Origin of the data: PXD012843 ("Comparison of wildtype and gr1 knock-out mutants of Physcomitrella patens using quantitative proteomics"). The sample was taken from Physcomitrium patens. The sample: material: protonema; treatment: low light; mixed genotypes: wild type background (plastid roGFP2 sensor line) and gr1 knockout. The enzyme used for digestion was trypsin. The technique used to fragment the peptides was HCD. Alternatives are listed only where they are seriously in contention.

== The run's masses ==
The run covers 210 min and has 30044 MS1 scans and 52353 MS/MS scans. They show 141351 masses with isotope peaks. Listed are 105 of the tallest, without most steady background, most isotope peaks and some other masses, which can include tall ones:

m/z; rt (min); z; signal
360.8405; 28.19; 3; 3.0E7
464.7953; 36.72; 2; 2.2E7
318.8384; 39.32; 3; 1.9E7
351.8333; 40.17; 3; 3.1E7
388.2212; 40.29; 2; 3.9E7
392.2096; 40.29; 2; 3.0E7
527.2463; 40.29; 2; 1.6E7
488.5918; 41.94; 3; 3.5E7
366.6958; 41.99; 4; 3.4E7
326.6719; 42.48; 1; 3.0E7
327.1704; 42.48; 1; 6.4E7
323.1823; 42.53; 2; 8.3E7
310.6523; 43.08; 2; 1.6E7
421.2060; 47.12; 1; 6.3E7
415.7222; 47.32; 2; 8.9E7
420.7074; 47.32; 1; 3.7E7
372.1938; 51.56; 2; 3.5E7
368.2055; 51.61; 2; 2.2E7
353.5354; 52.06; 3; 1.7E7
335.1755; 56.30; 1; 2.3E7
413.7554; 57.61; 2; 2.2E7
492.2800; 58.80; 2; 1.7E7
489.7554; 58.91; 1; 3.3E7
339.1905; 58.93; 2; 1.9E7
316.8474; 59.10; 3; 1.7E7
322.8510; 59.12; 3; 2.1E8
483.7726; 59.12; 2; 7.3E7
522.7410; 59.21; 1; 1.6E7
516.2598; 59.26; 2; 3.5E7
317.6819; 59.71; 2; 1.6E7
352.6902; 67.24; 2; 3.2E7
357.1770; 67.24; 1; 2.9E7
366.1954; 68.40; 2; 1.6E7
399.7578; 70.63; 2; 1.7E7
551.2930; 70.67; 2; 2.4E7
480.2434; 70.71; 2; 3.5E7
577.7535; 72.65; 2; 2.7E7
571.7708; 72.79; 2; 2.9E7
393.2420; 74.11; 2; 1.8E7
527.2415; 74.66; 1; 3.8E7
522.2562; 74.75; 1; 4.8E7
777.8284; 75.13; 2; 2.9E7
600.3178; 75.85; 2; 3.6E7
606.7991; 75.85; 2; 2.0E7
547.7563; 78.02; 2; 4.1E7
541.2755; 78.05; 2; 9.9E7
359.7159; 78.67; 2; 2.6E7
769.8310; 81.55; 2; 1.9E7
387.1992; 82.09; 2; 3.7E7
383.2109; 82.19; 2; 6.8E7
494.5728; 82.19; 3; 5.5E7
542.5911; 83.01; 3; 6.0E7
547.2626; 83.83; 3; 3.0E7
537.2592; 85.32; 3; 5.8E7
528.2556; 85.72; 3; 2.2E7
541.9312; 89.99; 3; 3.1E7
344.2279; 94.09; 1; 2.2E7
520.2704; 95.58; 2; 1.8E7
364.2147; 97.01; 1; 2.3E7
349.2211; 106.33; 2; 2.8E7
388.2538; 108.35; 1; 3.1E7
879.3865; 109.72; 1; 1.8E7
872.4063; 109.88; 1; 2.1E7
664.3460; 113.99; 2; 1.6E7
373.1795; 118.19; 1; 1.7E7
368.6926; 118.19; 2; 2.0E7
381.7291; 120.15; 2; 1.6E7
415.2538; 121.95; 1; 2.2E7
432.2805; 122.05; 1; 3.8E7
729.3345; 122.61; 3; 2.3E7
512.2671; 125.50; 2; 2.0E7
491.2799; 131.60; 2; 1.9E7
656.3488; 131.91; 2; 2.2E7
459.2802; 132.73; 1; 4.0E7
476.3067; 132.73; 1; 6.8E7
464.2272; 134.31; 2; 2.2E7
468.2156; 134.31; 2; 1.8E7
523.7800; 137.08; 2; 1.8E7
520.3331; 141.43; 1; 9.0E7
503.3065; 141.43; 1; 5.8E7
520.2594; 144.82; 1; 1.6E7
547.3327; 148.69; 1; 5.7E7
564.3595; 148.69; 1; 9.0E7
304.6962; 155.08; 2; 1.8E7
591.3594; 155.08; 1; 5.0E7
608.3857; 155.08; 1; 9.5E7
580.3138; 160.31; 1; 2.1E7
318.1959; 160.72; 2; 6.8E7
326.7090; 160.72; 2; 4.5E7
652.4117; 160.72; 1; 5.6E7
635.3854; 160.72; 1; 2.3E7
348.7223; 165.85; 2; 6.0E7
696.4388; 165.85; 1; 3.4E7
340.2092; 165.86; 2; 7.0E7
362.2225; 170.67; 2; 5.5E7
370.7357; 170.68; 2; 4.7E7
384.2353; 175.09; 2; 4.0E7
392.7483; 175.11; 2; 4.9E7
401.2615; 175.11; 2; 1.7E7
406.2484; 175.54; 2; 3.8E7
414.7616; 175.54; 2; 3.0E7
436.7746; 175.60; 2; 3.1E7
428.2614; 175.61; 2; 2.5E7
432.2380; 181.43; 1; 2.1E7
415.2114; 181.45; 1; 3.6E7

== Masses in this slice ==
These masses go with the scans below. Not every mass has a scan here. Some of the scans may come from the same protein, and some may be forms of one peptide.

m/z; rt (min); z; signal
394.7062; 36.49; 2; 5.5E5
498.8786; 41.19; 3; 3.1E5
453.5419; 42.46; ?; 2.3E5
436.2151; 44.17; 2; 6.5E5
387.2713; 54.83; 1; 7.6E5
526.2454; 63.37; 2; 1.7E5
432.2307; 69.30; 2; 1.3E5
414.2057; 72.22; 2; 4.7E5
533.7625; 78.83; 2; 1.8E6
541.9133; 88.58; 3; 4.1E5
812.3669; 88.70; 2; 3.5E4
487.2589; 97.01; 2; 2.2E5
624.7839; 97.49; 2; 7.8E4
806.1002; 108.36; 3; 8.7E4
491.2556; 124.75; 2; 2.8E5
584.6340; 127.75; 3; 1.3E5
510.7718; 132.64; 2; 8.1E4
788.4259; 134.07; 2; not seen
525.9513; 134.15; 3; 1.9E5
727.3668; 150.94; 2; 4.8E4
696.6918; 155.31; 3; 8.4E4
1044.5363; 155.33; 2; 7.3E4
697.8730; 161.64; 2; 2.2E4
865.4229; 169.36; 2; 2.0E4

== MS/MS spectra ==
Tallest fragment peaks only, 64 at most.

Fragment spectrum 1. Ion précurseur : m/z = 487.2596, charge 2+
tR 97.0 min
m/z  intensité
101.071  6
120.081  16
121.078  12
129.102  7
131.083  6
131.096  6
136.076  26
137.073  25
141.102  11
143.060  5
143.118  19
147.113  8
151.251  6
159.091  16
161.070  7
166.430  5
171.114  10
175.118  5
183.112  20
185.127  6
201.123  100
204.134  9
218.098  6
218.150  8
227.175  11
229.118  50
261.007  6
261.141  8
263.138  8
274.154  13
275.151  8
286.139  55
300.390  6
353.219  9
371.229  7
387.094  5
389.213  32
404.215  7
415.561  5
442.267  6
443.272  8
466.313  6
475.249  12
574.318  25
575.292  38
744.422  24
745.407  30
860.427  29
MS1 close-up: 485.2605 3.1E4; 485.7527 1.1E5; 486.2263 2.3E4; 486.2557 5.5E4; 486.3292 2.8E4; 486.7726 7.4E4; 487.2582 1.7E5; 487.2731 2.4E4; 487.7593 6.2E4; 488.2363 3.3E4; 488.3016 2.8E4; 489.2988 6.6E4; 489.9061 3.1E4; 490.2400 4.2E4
Sequence: IDGIWGQGK
How sure: near certain
Ion assignments: 101.071 -> Imm-Q | 129.102 -> y1-H2O+ | 143.118 -> internal GI-CO | 147.113 -> y1+ | 159.091 -> Imm-W | 171.114 -> internal GI | 201.123 -> a2+ | 204.134 -> y2+ | 229.118 -> b2+ | 286.139 -> b3+ | 389.213 -> y4+ | 575.292 -> y5+ | 745.407 -> y7+ | 860.427 -> y8+
Probably mixed in: DLGIVAGEAK, 2+, precursor 486.77. Ions: 218.150 -> y2+ | 404.215 -> y4+ | 475.249 -> y5+ | 574.318 -> y6+ | 744.422 -> y8+

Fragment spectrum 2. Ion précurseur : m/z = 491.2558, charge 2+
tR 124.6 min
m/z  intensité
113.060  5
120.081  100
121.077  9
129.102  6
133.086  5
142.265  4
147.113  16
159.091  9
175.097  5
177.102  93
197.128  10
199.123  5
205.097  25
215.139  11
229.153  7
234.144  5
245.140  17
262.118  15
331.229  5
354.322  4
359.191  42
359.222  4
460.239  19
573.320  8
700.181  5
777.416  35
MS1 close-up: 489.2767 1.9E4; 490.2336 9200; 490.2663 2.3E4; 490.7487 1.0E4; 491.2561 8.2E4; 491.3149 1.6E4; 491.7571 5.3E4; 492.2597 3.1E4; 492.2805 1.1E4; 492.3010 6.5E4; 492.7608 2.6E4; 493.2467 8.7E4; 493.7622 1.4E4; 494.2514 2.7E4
Sequence: GFGFITPDK
How sure: near certain
Ion assignments: 120.081 -> Imm-F | 129.102 -> y1-H2O+ | 147.113 -> y1+ | 177.102 -> a2+ | 197.128 -> internal IT-H2O | 205.097 -> b2+ | 215.139 -> internal IT | 262.118 -> b3+ | 359.191 -> y3+ | 460.239 -> y4+ | 573.320 -> y5+ | 777.416 -> y7+

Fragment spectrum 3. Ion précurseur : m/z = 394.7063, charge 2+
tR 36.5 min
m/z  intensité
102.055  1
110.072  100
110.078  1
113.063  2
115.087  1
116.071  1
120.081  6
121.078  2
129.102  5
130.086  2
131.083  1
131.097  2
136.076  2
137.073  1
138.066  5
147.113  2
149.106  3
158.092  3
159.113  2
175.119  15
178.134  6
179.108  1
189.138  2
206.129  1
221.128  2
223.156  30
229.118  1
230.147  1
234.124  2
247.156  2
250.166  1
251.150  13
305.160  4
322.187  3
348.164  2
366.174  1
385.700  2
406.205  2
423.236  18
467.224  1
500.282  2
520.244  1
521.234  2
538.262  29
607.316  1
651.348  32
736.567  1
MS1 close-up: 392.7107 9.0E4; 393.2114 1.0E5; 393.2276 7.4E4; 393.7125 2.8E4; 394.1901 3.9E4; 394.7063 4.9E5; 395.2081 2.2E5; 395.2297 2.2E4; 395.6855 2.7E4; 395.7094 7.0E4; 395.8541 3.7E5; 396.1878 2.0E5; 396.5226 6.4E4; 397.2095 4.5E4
Sequence: HLYGNGK
How sure: long shot
Ion assignments: 110.072 -> Imm-H | 129.102 -> y1-H2O+ | 130.086 -> y1-NH3+ | 136.076 -> Imm-Y | 147.113 -> y1+ | 223.156 -> a2+ | 251.150 -> b2+ | 385.700 -> precursor-H2O++ | 521.234 -> y5-NH3+ | 538.262 -> y5+ | 651.348 -> y6+

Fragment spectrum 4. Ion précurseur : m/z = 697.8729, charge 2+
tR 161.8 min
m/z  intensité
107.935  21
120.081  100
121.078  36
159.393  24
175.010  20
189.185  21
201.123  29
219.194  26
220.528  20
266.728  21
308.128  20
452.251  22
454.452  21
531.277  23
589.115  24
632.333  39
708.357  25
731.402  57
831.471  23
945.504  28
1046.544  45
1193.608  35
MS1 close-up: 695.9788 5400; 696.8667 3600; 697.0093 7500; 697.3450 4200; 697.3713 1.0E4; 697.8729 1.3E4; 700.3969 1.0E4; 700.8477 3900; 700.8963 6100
Sequence: VTFTDVVSQLER with an M+1 precursor
How sure: very likely
Ion assignments: 120.081 -> Imm-F | 201.123 -> b2+ | 632.333 -> y5+ | 731.402 -> y6+ | 945.504 -> y8+ | 1046.544 -> y9+ | 1193.608 -> y10+

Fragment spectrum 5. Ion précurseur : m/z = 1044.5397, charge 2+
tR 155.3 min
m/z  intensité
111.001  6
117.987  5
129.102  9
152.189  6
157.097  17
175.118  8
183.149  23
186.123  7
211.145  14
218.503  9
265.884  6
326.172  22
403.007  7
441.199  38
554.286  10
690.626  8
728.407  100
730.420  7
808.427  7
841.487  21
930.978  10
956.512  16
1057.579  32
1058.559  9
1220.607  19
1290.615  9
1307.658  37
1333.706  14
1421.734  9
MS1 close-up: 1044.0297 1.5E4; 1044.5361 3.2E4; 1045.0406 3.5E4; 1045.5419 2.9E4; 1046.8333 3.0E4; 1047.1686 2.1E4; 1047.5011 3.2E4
Sequence: GVAPIDDLSYTDIPNTQIR
How sure: near certain
Ion assignments: 129.102 -> a2+ | 157.097 -> b2+ | 175.118 -> y1+ | 183.149 -> internal PI-CO | 211.145 -> internal PI | 326.172 -> internal PID | 441.199 -> internal PIDD | 728.407 -> y6+ | 841.487 -> y7+ | 930.978 -> y16++ | 956.512 -> y8+ | 1290.615 -> y11-NH3+ | 1307.658 -> y11+

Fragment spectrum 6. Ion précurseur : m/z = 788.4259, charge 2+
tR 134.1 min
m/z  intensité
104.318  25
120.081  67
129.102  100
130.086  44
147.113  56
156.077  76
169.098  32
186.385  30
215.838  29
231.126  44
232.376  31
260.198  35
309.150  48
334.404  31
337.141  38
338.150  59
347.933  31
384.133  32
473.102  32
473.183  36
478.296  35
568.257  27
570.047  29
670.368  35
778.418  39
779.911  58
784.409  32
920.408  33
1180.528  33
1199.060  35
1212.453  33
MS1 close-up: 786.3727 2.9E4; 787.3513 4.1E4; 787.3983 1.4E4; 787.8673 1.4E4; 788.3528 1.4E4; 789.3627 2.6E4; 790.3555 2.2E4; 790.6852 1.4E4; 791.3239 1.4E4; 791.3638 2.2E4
Sequence: KADELLQNADAFIK
How sure: very likely
Ion assignments: 120.081 -> Imm-F | 129.102 -> y1-H2O+ | 130.086 -> y1-NH3+ | 147.113 -> y1+ | 260.198 -> y2+ | 478.296 -> y4+ | 670.368 -> b6+ | 778.418 -> y7+ | 779.911 -> precursor-NH3++

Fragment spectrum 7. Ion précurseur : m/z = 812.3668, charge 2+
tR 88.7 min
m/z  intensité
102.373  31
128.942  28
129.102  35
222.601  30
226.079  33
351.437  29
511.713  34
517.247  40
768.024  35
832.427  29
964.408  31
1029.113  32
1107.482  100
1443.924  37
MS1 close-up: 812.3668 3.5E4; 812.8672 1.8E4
Sequence: KDLC(+57.02)PEC(+57.02)DGAGFVR
How sure: toss-up
Ion assignments: 517.247 -> b4+ | 1107.482 -> y10+

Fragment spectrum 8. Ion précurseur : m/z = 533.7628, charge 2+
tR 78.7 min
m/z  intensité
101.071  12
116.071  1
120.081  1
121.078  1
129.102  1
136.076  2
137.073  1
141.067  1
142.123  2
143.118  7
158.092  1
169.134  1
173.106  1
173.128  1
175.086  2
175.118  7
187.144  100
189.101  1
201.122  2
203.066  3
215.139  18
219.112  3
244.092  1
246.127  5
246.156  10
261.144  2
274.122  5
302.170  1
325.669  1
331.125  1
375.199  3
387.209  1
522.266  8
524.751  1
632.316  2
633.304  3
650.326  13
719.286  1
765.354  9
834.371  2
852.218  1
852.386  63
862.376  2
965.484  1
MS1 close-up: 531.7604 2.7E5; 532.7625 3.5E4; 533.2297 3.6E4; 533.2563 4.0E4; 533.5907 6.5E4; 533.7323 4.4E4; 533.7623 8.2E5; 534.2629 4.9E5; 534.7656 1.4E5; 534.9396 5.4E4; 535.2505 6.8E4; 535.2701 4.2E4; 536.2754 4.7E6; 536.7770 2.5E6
Sequence: TLSDQFEAR
How sure: near certain
Ion assignments: 101.071 -> Imm-Q | 120.081 -> Imm-F | 158.092 -> y1-NH3+ | 173.128 -> internal LS-CO | 175.118 -> y1+ | 187.144 -> a2+ | 201.122 -> internal LS | 203.066 -> internal SD | 215.139 -> b2+ | 244.092 -> internal DQ | 246.156 -> y2+ | 302.170 -> b3+ | 325.669 -> y5++ | 331.125 -> internal SDQ | 375.199 -> y3+ | 522.266 -> y4+ | 524.751 -> precursor-H2O++ | 632.316 -> y5-H2O+ | 633.304 -> y5-NH3+ | 650.326 -> y5+ | 765.354 -> y6+ | 834.371 -> y7-H2O+ | 852.386 -> y7+

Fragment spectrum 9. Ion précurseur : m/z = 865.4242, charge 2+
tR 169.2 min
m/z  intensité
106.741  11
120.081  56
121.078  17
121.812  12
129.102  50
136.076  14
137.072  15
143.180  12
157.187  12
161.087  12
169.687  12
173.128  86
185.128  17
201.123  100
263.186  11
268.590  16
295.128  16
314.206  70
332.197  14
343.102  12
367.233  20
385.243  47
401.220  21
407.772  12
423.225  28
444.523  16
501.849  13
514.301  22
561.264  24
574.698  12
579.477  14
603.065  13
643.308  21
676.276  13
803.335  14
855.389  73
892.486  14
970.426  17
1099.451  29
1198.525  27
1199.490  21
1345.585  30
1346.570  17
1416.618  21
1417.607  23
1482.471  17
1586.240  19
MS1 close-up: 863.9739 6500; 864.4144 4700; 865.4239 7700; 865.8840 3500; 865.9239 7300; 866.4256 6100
Sequence: SIIAFVEDPDGYKFE
How sure: near certain
Ion assignments: 120.081 -> Imm-F | 136.076 -> Imm-Y | 173.128 -> a2+ | 185.128 -> internal IA | 201.123 -> b2+ | 295.128 -> y2+ | 314.206 -> b3+ | 332.197 -> internal IAF | 367.233 -> b4-H2O+ | 385.243 -> b4+ | 423.225 -> y3+ | 514.301 -> b5-H2O+ | 561.264 -> internal PDGYK | 643.308 -> y5+ | 855.389 -> y7+ | 970.426 -> y8+ | 1099.451 -> y9+ | 1198.525 -> y10+ | 1345.585 -> y11+ | 1416.618 -> y12+

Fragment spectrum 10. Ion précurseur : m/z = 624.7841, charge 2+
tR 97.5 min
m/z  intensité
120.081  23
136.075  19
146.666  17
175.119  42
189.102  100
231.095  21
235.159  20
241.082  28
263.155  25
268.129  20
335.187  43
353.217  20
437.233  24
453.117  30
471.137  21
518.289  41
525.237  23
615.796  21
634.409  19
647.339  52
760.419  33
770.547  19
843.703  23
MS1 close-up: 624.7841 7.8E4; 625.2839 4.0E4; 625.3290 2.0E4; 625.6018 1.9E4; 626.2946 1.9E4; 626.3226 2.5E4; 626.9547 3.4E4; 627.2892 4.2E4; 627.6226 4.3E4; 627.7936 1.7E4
Sequence: EEDDLETLER
How sure: very likely
Ion assignments: 175.119 -> y1+ | 231.095 -> a2+ | 241.082 -> b2-H2O+ | 471.137 -> b4-H2O+ | 518.289 -> y4+ | 647.339 -> y5+ | 760.419 -> y6+

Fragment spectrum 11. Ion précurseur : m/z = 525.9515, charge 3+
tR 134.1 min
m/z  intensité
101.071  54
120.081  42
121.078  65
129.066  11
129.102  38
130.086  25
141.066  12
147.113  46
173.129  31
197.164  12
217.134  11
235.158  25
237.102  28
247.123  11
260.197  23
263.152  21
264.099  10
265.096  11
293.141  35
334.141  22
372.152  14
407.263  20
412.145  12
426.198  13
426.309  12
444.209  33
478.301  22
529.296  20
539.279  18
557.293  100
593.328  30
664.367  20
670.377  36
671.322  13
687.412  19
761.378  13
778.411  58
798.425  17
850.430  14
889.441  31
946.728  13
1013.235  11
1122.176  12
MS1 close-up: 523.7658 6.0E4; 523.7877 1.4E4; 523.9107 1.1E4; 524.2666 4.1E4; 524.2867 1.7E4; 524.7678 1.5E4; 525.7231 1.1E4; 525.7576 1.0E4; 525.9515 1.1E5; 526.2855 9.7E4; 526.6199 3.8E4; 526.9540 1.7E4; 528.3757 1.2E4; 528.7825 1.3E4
The same neutral mass as scan 6, in a different charge state and at about the same time. Recurring here: scan 6's b6+, y1+, y2+, y4+ and y7+.
Sequence: KADELLQNADAFIK
How sure: near certain
Ion assignments: 101.071 -> Imm-Q | 120.081 -> Imm-F | 129.102 -> y1-H2O+ | 130.086 -> y1-NH3+ | 147.113 -> y1+ | 260.197 -> y2+ | 334.141 -> internal DAF | 372.152 -> internal NADA | 407.263 -> y3+ | 426.198 -> b4-H2O+ | 444.209 -> b4+ | 478.301 -> y4+ | 529.296 -> a5+ | 539.279 -> b5-H2O+ | 557.293 -> b5+ | 593.328 -> y5+ | 664.367 -> y6+ | 670.377 -> b6+ | 761.378 -> y7-NH3+ | 778.411 -> y7+ | 798.425 -> b7+ | 889.441 -> y8-NH3+

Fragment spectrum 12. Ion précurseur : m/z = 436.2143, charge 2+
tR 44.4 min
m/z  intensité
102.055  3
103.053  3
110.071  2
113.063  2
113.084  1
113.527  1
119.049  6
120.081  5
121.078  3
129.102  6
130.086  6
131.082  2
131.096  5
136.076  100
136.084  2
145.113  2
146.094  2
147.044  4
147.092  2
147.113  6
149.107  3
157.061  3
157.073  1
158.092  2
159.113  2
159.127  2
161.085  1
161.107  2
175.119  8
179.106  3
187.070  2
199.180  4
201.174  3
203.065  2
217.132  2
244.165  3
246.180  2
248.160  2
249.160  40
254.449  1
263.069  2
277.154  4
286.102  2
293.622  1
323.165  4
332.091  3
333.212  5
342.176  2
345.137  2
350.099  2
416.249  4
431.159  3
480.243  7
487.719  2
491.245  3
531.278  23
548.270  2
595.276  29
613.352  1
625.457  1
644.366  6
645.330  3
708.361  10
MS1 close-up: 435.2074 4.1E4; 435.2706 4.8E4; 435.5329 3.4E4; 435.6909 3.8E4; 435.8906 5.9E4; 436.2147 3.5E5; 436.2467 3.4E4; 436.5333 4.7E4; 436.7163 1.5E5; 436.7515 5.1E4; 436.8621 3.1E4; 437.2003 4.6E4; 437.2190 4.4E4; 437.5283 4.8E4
Sequence: YIDM(+15.99)SVK
How sure: near certain
Ion assignments: 129.102 -> y1-H2O+ | 130.086 -> y1-NH3+ | 136.076 -> Imm-Y | 147.113 -> y1+ | 246.180 -> y2+ | 249.160 -> a2+ | 263.069 -> internal DM(+15.99) | 277.154 -> b2+ | 332.091 -> internal DM(+15.99)S-H2O | 333.212 -> y3+ | 350.099 -> internal DM(+15.99)S | 416.249 -> y4-CH4SO+ | 480.243 -> y4+ | 531.278 -> y5-CH4SO+ | 595.276 -> y5+ | 708.361 -> y6+

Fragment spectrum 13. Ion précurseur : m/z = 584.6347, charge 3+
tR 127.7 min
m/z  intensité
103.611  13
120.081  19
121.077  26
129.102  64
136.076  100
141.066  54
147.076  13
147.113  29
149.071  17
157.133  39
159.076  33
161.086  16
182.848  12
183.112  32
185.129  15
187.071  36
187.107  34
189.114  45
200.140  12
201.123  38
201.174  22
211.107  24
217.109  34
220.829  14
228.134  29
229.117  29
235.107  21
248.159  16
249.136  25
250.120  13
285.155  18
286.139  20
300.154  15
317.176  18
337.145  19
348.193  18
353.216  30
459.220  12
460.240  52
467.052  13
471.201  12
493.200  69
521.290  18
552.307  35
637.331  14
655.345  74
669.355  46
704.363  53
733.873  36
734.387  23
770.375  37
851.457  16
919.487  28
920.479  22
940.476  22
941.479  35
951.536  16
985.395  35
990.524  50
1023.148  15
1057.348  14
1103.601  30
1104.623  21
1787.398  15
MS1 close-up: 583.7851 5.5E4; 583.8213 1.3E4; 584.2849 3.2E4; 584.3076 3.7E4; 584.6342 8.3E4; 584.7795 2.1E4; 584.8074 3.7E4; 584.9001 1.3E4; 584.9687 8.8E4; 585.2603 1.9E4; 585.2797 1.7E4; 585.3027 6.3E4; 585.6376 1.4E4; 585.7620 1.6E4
Sequence: ADVEAYLASKPFPSEK
How sure: near certain
Ion assignments: 120.081 -> Imm-F | 129.102 -> y1-H2O+ | 136.076 -> Imm-Y | 147.113 -> y1+ | 159.076 -> a2+ | 187.071 -> b2+ | 286.139 -> b3+ | 300.154 -> internal VEA | 348.193 -> internal AYL | 460.240 -> y4+ | 552.307 -> y10++ | 669.355 -> y12++ | 704.363 -> y6+ | 733.873 -> y13++ | 919.487 -> y8+ | 990.524 -> y9+ | 1103.601 -> y10+

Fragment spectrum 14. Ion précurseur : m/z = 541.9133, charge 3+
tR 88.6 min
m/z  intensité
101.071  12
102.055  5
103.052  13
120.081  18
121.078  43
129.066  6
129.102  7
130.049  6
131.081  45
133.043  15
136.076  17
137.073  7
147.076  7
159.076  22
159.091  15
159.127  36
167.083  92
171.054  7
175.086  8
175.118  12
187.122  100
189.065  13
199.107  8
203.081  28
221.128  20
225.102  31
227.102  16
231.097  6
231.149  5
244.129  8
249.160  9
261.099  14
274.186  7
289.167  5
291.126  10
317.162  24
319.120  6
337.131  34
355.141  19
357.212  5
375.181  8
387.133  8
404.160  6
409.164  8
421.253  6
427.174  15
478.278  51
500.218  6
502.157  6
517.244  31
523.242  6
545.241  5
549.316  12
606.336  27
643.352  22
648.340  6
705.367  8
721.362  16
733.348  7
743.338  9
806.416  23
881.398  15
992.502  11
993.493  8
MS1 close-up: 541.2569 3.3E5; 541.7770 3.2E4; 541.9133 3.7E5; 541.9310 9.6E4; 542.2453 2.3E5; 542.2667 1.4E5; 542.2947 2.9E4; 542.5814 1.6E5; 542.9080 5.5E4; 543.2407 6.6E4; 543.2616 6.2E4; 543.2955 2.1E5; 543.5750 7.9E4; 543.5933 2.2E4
Sequence: KDLC(+57.02)PEC(+57.02)DGAGFVR
How sure: near certain
Ion assignments: 102.055 -> Imm-E | 120.081 -> Imm-F | 133.043 -> Imm-C(cam) | 175.118 -> y1+ | 227.102 -> b2-NH3+ | 244.129 -> b2+ | 274.186 -> y2+ | 357.212 -> b3+ | 387.133 -> internal C(+57.02)PE | 421.253 -> y3+ | 478.278 -> y4+ | 500.218 -> b4-NH3+ | 502.157 -> internal PEC(+57.02)D | 517.244 -> b4+ | 545.241 -> y10-H2O++ | 549.316 -> y5+ | 606.336 -> y6+ | 721.362 -> y7+ | 743.338 -> b6+ | 881.398 -> y8+

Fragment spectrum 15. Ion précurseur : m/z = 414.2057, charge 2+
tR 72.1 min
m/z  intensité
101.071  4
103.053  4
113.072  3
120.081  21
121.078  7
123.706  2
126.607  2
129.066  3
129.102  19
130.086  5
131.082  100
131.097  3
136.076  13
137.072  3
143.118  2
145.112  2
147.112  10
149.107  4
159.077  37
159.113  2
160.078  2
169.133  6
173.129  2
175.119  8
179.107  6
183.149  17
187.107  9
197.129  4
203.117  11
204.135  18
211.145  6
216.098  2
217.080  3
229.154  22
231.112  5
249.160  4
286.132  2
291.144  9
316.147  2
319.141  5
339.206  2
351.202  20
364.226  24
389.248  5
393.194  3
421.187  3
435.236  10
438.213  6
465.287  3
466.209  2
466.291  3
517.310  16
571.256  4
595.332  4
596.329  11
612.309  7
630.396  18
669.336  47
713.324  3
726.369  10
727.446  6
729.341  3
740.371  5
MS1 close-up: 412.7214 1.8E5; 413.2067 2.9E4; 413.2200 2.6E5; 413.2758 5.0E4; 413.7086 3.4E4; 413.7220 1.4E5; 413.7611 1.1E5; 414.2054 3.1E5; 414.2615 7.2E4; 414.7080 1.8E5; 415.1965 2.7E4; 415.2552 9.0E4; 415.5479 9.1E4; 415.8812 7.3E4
Sequence: SAGGGFFGK
How sure: near certain
Ion assignments: 101.071 -> internal AG-CO | 120.081 -> Imm-F | 129.066 -> internal AG | 129.102 -> y1-H2O+ | 130.086 -> y1-NH3+ | 131.082 -> a2+ | 147.112 -> y1+ | 159.077 -> b2+ | 160.078 -> b2+ isotope | 187.107 -> y2-NH3+ | 204.135 -> y2+ | 216.098 -> b3+ | 319.141 -> internal GGGF | 351.202 -> y3+ | 612.309 -> y6+ | 669.336 -> y7+ | 740.371 -> y8+

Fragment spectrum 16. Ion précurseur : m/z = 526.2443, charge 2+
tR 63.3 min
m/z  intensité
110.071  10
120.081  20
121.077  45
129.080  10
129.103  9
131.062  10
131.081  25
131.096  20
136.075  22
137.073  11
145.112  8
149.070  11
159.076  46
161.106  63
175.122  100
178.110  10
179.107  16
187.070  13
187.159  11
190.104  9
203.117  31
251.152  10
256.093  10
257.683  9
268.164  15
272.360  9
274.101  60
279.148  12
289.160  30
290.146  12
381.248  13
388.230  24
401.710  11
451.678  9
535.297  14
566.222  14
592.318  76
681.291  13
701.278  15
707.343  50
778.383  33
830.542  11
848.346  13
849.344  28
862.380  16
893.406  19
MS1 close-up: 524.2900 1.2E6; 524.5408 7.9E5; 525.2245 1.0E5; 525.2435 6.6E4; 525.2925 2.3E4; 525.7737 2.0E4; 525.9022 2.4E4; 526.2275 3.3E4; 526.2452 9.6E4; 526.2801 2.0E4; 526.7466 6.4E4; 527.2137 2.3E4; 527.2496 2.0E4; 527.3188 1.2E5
Sequence: TGDADGFVGGR
How sure: near certain
Ion assignments: 120.081 -> Imm-F | 131.081 -> a2+ | 159.076 -> b2+ | 175.122 -> y1+ | 187.070 -> internal DA | 256.093 -> b3-H2O+ | 274.101 -> b3+ | 289.160 -> y3+ | 388.230 -> y4+ | 535.297 -> y5+ | 592.318 -> y6+ | 707.343 -> y7+ | 778.383 -> y8+ | 893.406 -> y9+

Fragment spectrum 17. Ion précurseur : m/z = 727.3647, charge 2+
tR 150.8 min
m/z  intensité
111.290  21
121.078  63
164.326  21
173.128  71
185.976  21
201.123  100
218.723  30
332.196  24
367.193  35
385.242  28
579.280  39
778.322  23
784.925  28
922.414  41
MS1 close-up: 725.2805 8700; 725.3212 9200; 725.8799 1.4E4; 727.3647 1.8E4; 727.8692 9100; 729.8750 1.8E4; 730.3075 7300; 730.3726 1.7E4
Compared with scan 9, the neutral mass is about 276.12 Da lighter. Recurring here: scan 9's b2+ and b4+. Shifted by that mass: that scan's y5+ to 367.193 (y3+ here), y7+ to 579.280 (y5+ here), y10+ to 922.414 (y8+ here).
Sequence: SIIAFVEDPDGYK
How sure: very likely
Ion assignments: 173.128 -> a2+ | 201.123 -> b2+ | 332.196 -> internal IAF | 367.193 -> y3+ | 385.242 -> b4+ | 579.280 -> y5+ | 922.414 -> y8+

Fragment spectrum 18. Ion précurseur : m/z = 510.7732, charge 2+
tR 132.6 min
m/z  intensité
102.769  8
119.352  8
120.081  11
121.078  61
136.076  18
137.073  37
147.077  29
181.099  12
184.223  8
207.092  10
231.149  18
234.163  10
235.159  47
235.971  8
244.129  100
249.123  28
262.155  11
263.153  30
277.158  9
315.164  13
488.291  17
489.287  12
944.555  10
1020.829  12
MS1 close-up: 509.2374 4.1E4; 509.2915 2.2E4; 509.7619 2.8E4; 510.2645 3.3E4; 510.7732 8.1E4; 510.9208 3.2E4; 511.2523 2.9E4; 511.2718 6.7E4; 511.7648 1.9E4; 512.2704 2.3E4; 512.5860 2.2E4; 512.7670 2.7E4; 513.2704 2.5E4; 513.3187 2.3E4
Sequence: SGVYSVIAPQ
How sure: long shot
Ion assignments: 136.076 -> Imm-Y | 147.077 -> y1+ | 244.129 -> b3+ | 315.164 -> y3+

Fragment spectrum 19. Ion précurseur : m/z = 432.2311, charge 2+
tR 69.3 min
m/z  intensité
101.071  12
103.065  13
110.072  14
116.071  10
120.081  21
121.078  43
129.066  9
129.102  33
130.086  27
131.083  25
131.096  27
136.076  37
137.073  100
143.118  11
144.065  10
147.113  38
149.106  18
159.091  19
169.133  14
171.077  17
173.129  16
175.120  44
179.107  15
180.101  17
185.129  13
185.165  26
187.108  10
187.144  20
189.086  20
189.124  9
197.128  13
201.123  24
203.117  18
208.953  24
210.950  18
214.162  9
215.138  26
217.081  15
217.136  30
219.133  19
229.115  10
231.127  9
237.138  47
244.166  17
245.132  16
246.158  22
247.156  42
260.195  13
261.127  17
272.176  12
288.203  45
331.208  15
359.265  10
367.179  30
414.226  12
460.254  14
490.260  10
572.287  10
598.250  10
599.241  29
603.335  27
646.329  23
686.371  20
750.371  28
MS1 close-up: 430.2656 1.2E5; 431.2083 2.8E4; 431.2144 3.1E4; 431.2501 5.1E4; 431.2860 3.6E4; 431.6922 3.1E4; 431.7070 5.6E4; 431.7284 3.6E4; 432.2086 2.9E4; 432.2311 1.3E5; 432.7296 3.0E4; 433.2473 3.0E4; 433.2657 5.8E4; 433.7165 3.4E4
Sequence: LM(+15.99)EDVLK
How sure: very likely
Ion assignments: 129.102 -> y1-H2O+ | 130.086 -> y1-NH3+ | 147.113 -> y1+ | 197.128 -> b2-CH4SO+ | 260.195 -> y2+ | 261.127 -> b2+ | 359.265 -> y3+ | 367.179 -> y6-NH3++ | 603.335 -> y5+ | 686.371 -> y6-CH4SO+ | 750.371 -> y6+

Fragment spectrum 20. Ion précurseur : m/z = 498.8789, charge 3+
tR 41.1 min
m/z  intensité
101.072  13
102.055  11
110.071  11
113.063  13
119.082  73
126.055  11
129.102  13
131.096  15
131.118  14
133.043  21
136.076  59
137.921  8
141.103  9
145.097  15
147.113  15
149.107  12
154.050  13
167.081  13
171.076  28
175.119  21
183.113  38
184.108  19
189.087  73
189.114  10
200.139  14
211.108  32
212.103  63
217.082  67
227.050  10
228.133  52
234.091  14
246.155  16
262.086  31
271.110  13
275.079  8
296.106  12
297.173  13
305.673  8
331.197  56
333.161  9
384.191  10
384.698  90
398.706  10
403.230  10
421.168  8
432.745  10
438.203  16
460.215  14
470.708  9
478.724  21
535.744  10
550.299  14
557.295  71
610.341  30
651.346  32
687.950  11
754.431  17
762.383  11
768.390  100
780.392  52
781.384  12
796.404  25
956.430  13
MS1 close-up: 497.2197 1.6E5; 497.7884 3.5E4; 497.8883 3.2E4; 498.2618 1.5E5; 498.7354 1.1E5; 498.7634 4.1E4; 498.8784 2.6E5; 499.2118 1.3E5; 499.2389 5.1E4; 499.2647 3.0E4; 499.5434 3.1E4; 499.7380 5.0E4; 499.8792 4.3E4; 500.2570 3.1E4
Sequence: TC(+57.02)YNC(+57.02)GEGGHIAR
How sure: near certain
Ion assignments: 102.055 -> Imm-E | 110.071 -> Imm-H | 133.043 -> Imm-C(cam) | 136.076 -> Imm-Y | 175.119 -> y1+ | 234.091 -> a2+ | 246.155 -> y2+ | 262.086 -> b2+ | 305.673 -> y6++ | 398.706 -> y8++ | 478.724 -> y9++ | 535.744 -> y10++ | 610.341 -> y6+ | 796.404 -> y8+ | 956.430 -> y9+
Probably mixed in: SEETFNAAK, 2+, precursor 498.74. Ions: 147.113 -> y1+ | 217.082 -> b2+ | 403.230 -> y4+ | 550.299 -> y5+ | 651.346 -> y6+ | 780.392 -> y7+

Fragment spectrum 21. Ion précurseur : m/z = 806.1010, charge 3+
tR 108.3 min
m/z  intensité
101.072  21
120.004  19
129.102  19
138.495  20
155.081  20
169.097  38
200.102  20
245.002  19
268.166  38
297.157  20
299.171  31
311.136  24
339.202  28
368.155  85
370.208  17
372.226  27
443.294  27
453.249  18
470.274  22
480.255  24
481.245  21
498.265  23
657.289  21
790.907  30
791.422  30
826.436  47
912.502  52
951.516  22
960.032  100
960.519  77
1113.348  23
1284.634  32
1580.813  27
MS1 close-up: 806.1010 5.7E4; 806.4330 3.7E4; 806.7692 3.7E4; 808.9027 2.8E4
Sequence: QAQGIPAVAPAQAAETPVSDAPAKK
How sure: very likely
Ion assignments: 101.072 -> a1+ | 129.102 -> y1-H2O+ | 169.097 -> internal PA | 200.102 -> b2+ | 268.166 -> internal GIP | 299.171 -> internal QGI | 311.136 -> b3-NH3+ | 339.202 -> internal GIPA | 368.155 -> b4-NH3+ | 370.208 -> internal AQGI | 443.294 -> y4+ | 480.255 -> b5-H2O+ | 481.245 -> b5-NH3+ | 498.265 -> b5+ | 790.907 -> y16++ | 826.436 -> y17++ | 912.502 -> y9+ | 951.516 -> y20-NH3++ | 960.032 -> y20++ | 1580.813 -> y16+

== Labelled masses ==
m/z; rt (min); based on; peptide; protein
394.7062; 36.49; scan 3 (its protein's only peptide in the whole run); HLYGNGK (only a guess); Radical SAM core domain-containing protein (A9S1C9), if the peptide is right (rests on one peptide)
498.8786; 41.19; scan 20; TC(+57.02)YNC(+57.02)GEGGHIAR; Uncharacterized protein (A0A2K1KGT1)
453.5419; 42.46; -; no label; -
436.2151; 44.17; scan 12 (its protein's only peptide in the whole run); YIDM(+15.99)SVK; ATP synthase delta chain, chloroplastic (A0A2K1II71) (rests on one peptide)
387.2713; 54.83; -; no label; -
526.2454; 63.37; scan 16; TGDADGFVGGR; Hyaluronan/mRNA-binding protein domain-containing protein (A0A2K1L732)
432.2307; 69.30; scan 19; LM(+15.99)EDVLK; 4-hydroxy-tetrahydrodipicolinate reductase (A0A2K1JCC6)
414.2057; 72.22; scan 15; SAGGGFFGK; Uncharacterized protein (A9RJU4)
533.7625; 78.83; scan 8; TLSDQFEAR; Ribosomal protein L19 (A9S5S6)
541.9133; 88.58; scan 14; KDLC(+57.02)PEC(+57.02)DGAGFVR; CR-type domain-containing protein (A0A2K1JL20)
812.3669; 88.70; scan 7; KDLC(+57.02)PEC(+57.02)DGAGFVR (uncertain); CR-type domain-containing protein (A0A2K1JL20), if the peptide is right
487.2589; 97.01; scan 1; IDGIWGQGK; Uncharacterized protein (A9RJU4)
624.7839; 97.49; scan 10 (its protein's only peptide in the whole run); EEDDLETLER; Transmembrane 9 superfamily member (A9U2F6) (rests on one peptide)
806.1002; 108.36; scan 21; QAQGIPAVAPAQAAETPVSDAPAKK; a variant or close relative of Ribosomal protein L19 (A9S5S6)
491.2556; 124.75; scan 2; GFGFITPDK; Uncharacterized protein (A0A2K1KGT1)
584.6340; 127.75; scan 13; ADVEAYLASKPFPSEK; Acetyltransferase component of pyruvate dehydrogenase complex (A0A2K1K3I3)
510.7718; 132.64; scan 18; SGVYSVIAPQ (only a guess); 4-hydroxy-tetrahydrodipicolinate reductase (A0A2K1JCC6), if the peptide is right
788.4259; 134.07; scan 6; KADELLQNADAFIK; Uncharacterized protein (A9RJU4)
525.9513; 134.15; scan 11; KADELLQNADAFIK; Uncharacterized protein (A9RJU4)
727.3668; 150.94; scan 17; SIIAFVEDPDGYK; Lactoylglutathione lyase (A0A2K1KI99)
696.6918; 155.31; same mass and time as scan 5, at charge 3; GVAPIDDLSYTDIPNTQIR; Acetyltransferase component of pyruvate dehydrogenase complex (A0A2K1K3I3)
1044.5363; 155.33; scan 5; GVAPIDDLSYTDIPNTQIR; Acetyltransferase component of pyruvate dehydrogenase complex (A0A2K1K3I3)
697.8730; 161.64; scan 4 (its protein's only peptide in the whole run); VTFTDVVSQLER with an M+1 precursor; DEK-C domain-containing protein (A0A7I4ARD5) (rests on one peptide)
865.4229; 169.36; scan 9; SIIAFVEDPDGYKFE; Lactoylglutathione lyase (A0A2K1KI99)

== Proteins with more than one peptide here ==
- Scans 1, 6, 11 and 15: 3 peptides of Uncharacterized protein (LOC112281944, A9RJU4). These scans cover residues 100-113, 176-184 and 245-253 of its 279 residues.
- Scans 2 and 20: 2 peptides of Uncharacterized protein (LOC112283522, A0A2K1KGT1). These scans cover residues 26-34 and 141-153 of its 195 residues.
- Scans 5 and 13: 2 peptides of Acetyltransferase component of pyruvate dehydrogenase complex (LOC112286355, A0A2K1K3I3). These scans cover residues 273-288 and 305-323 of its 549 residues.
- Scans 8 and 21: 2 peptides of Ribosomal protein L19 (LOC112277606, A9S5S6) or of its close relatives.
- Scans 9 and 17: 2 peptides of Lactoylglutathione lyase (LOC112282214, A0A2K1KI99). These scans cover residues 198-212 of its 355 residues.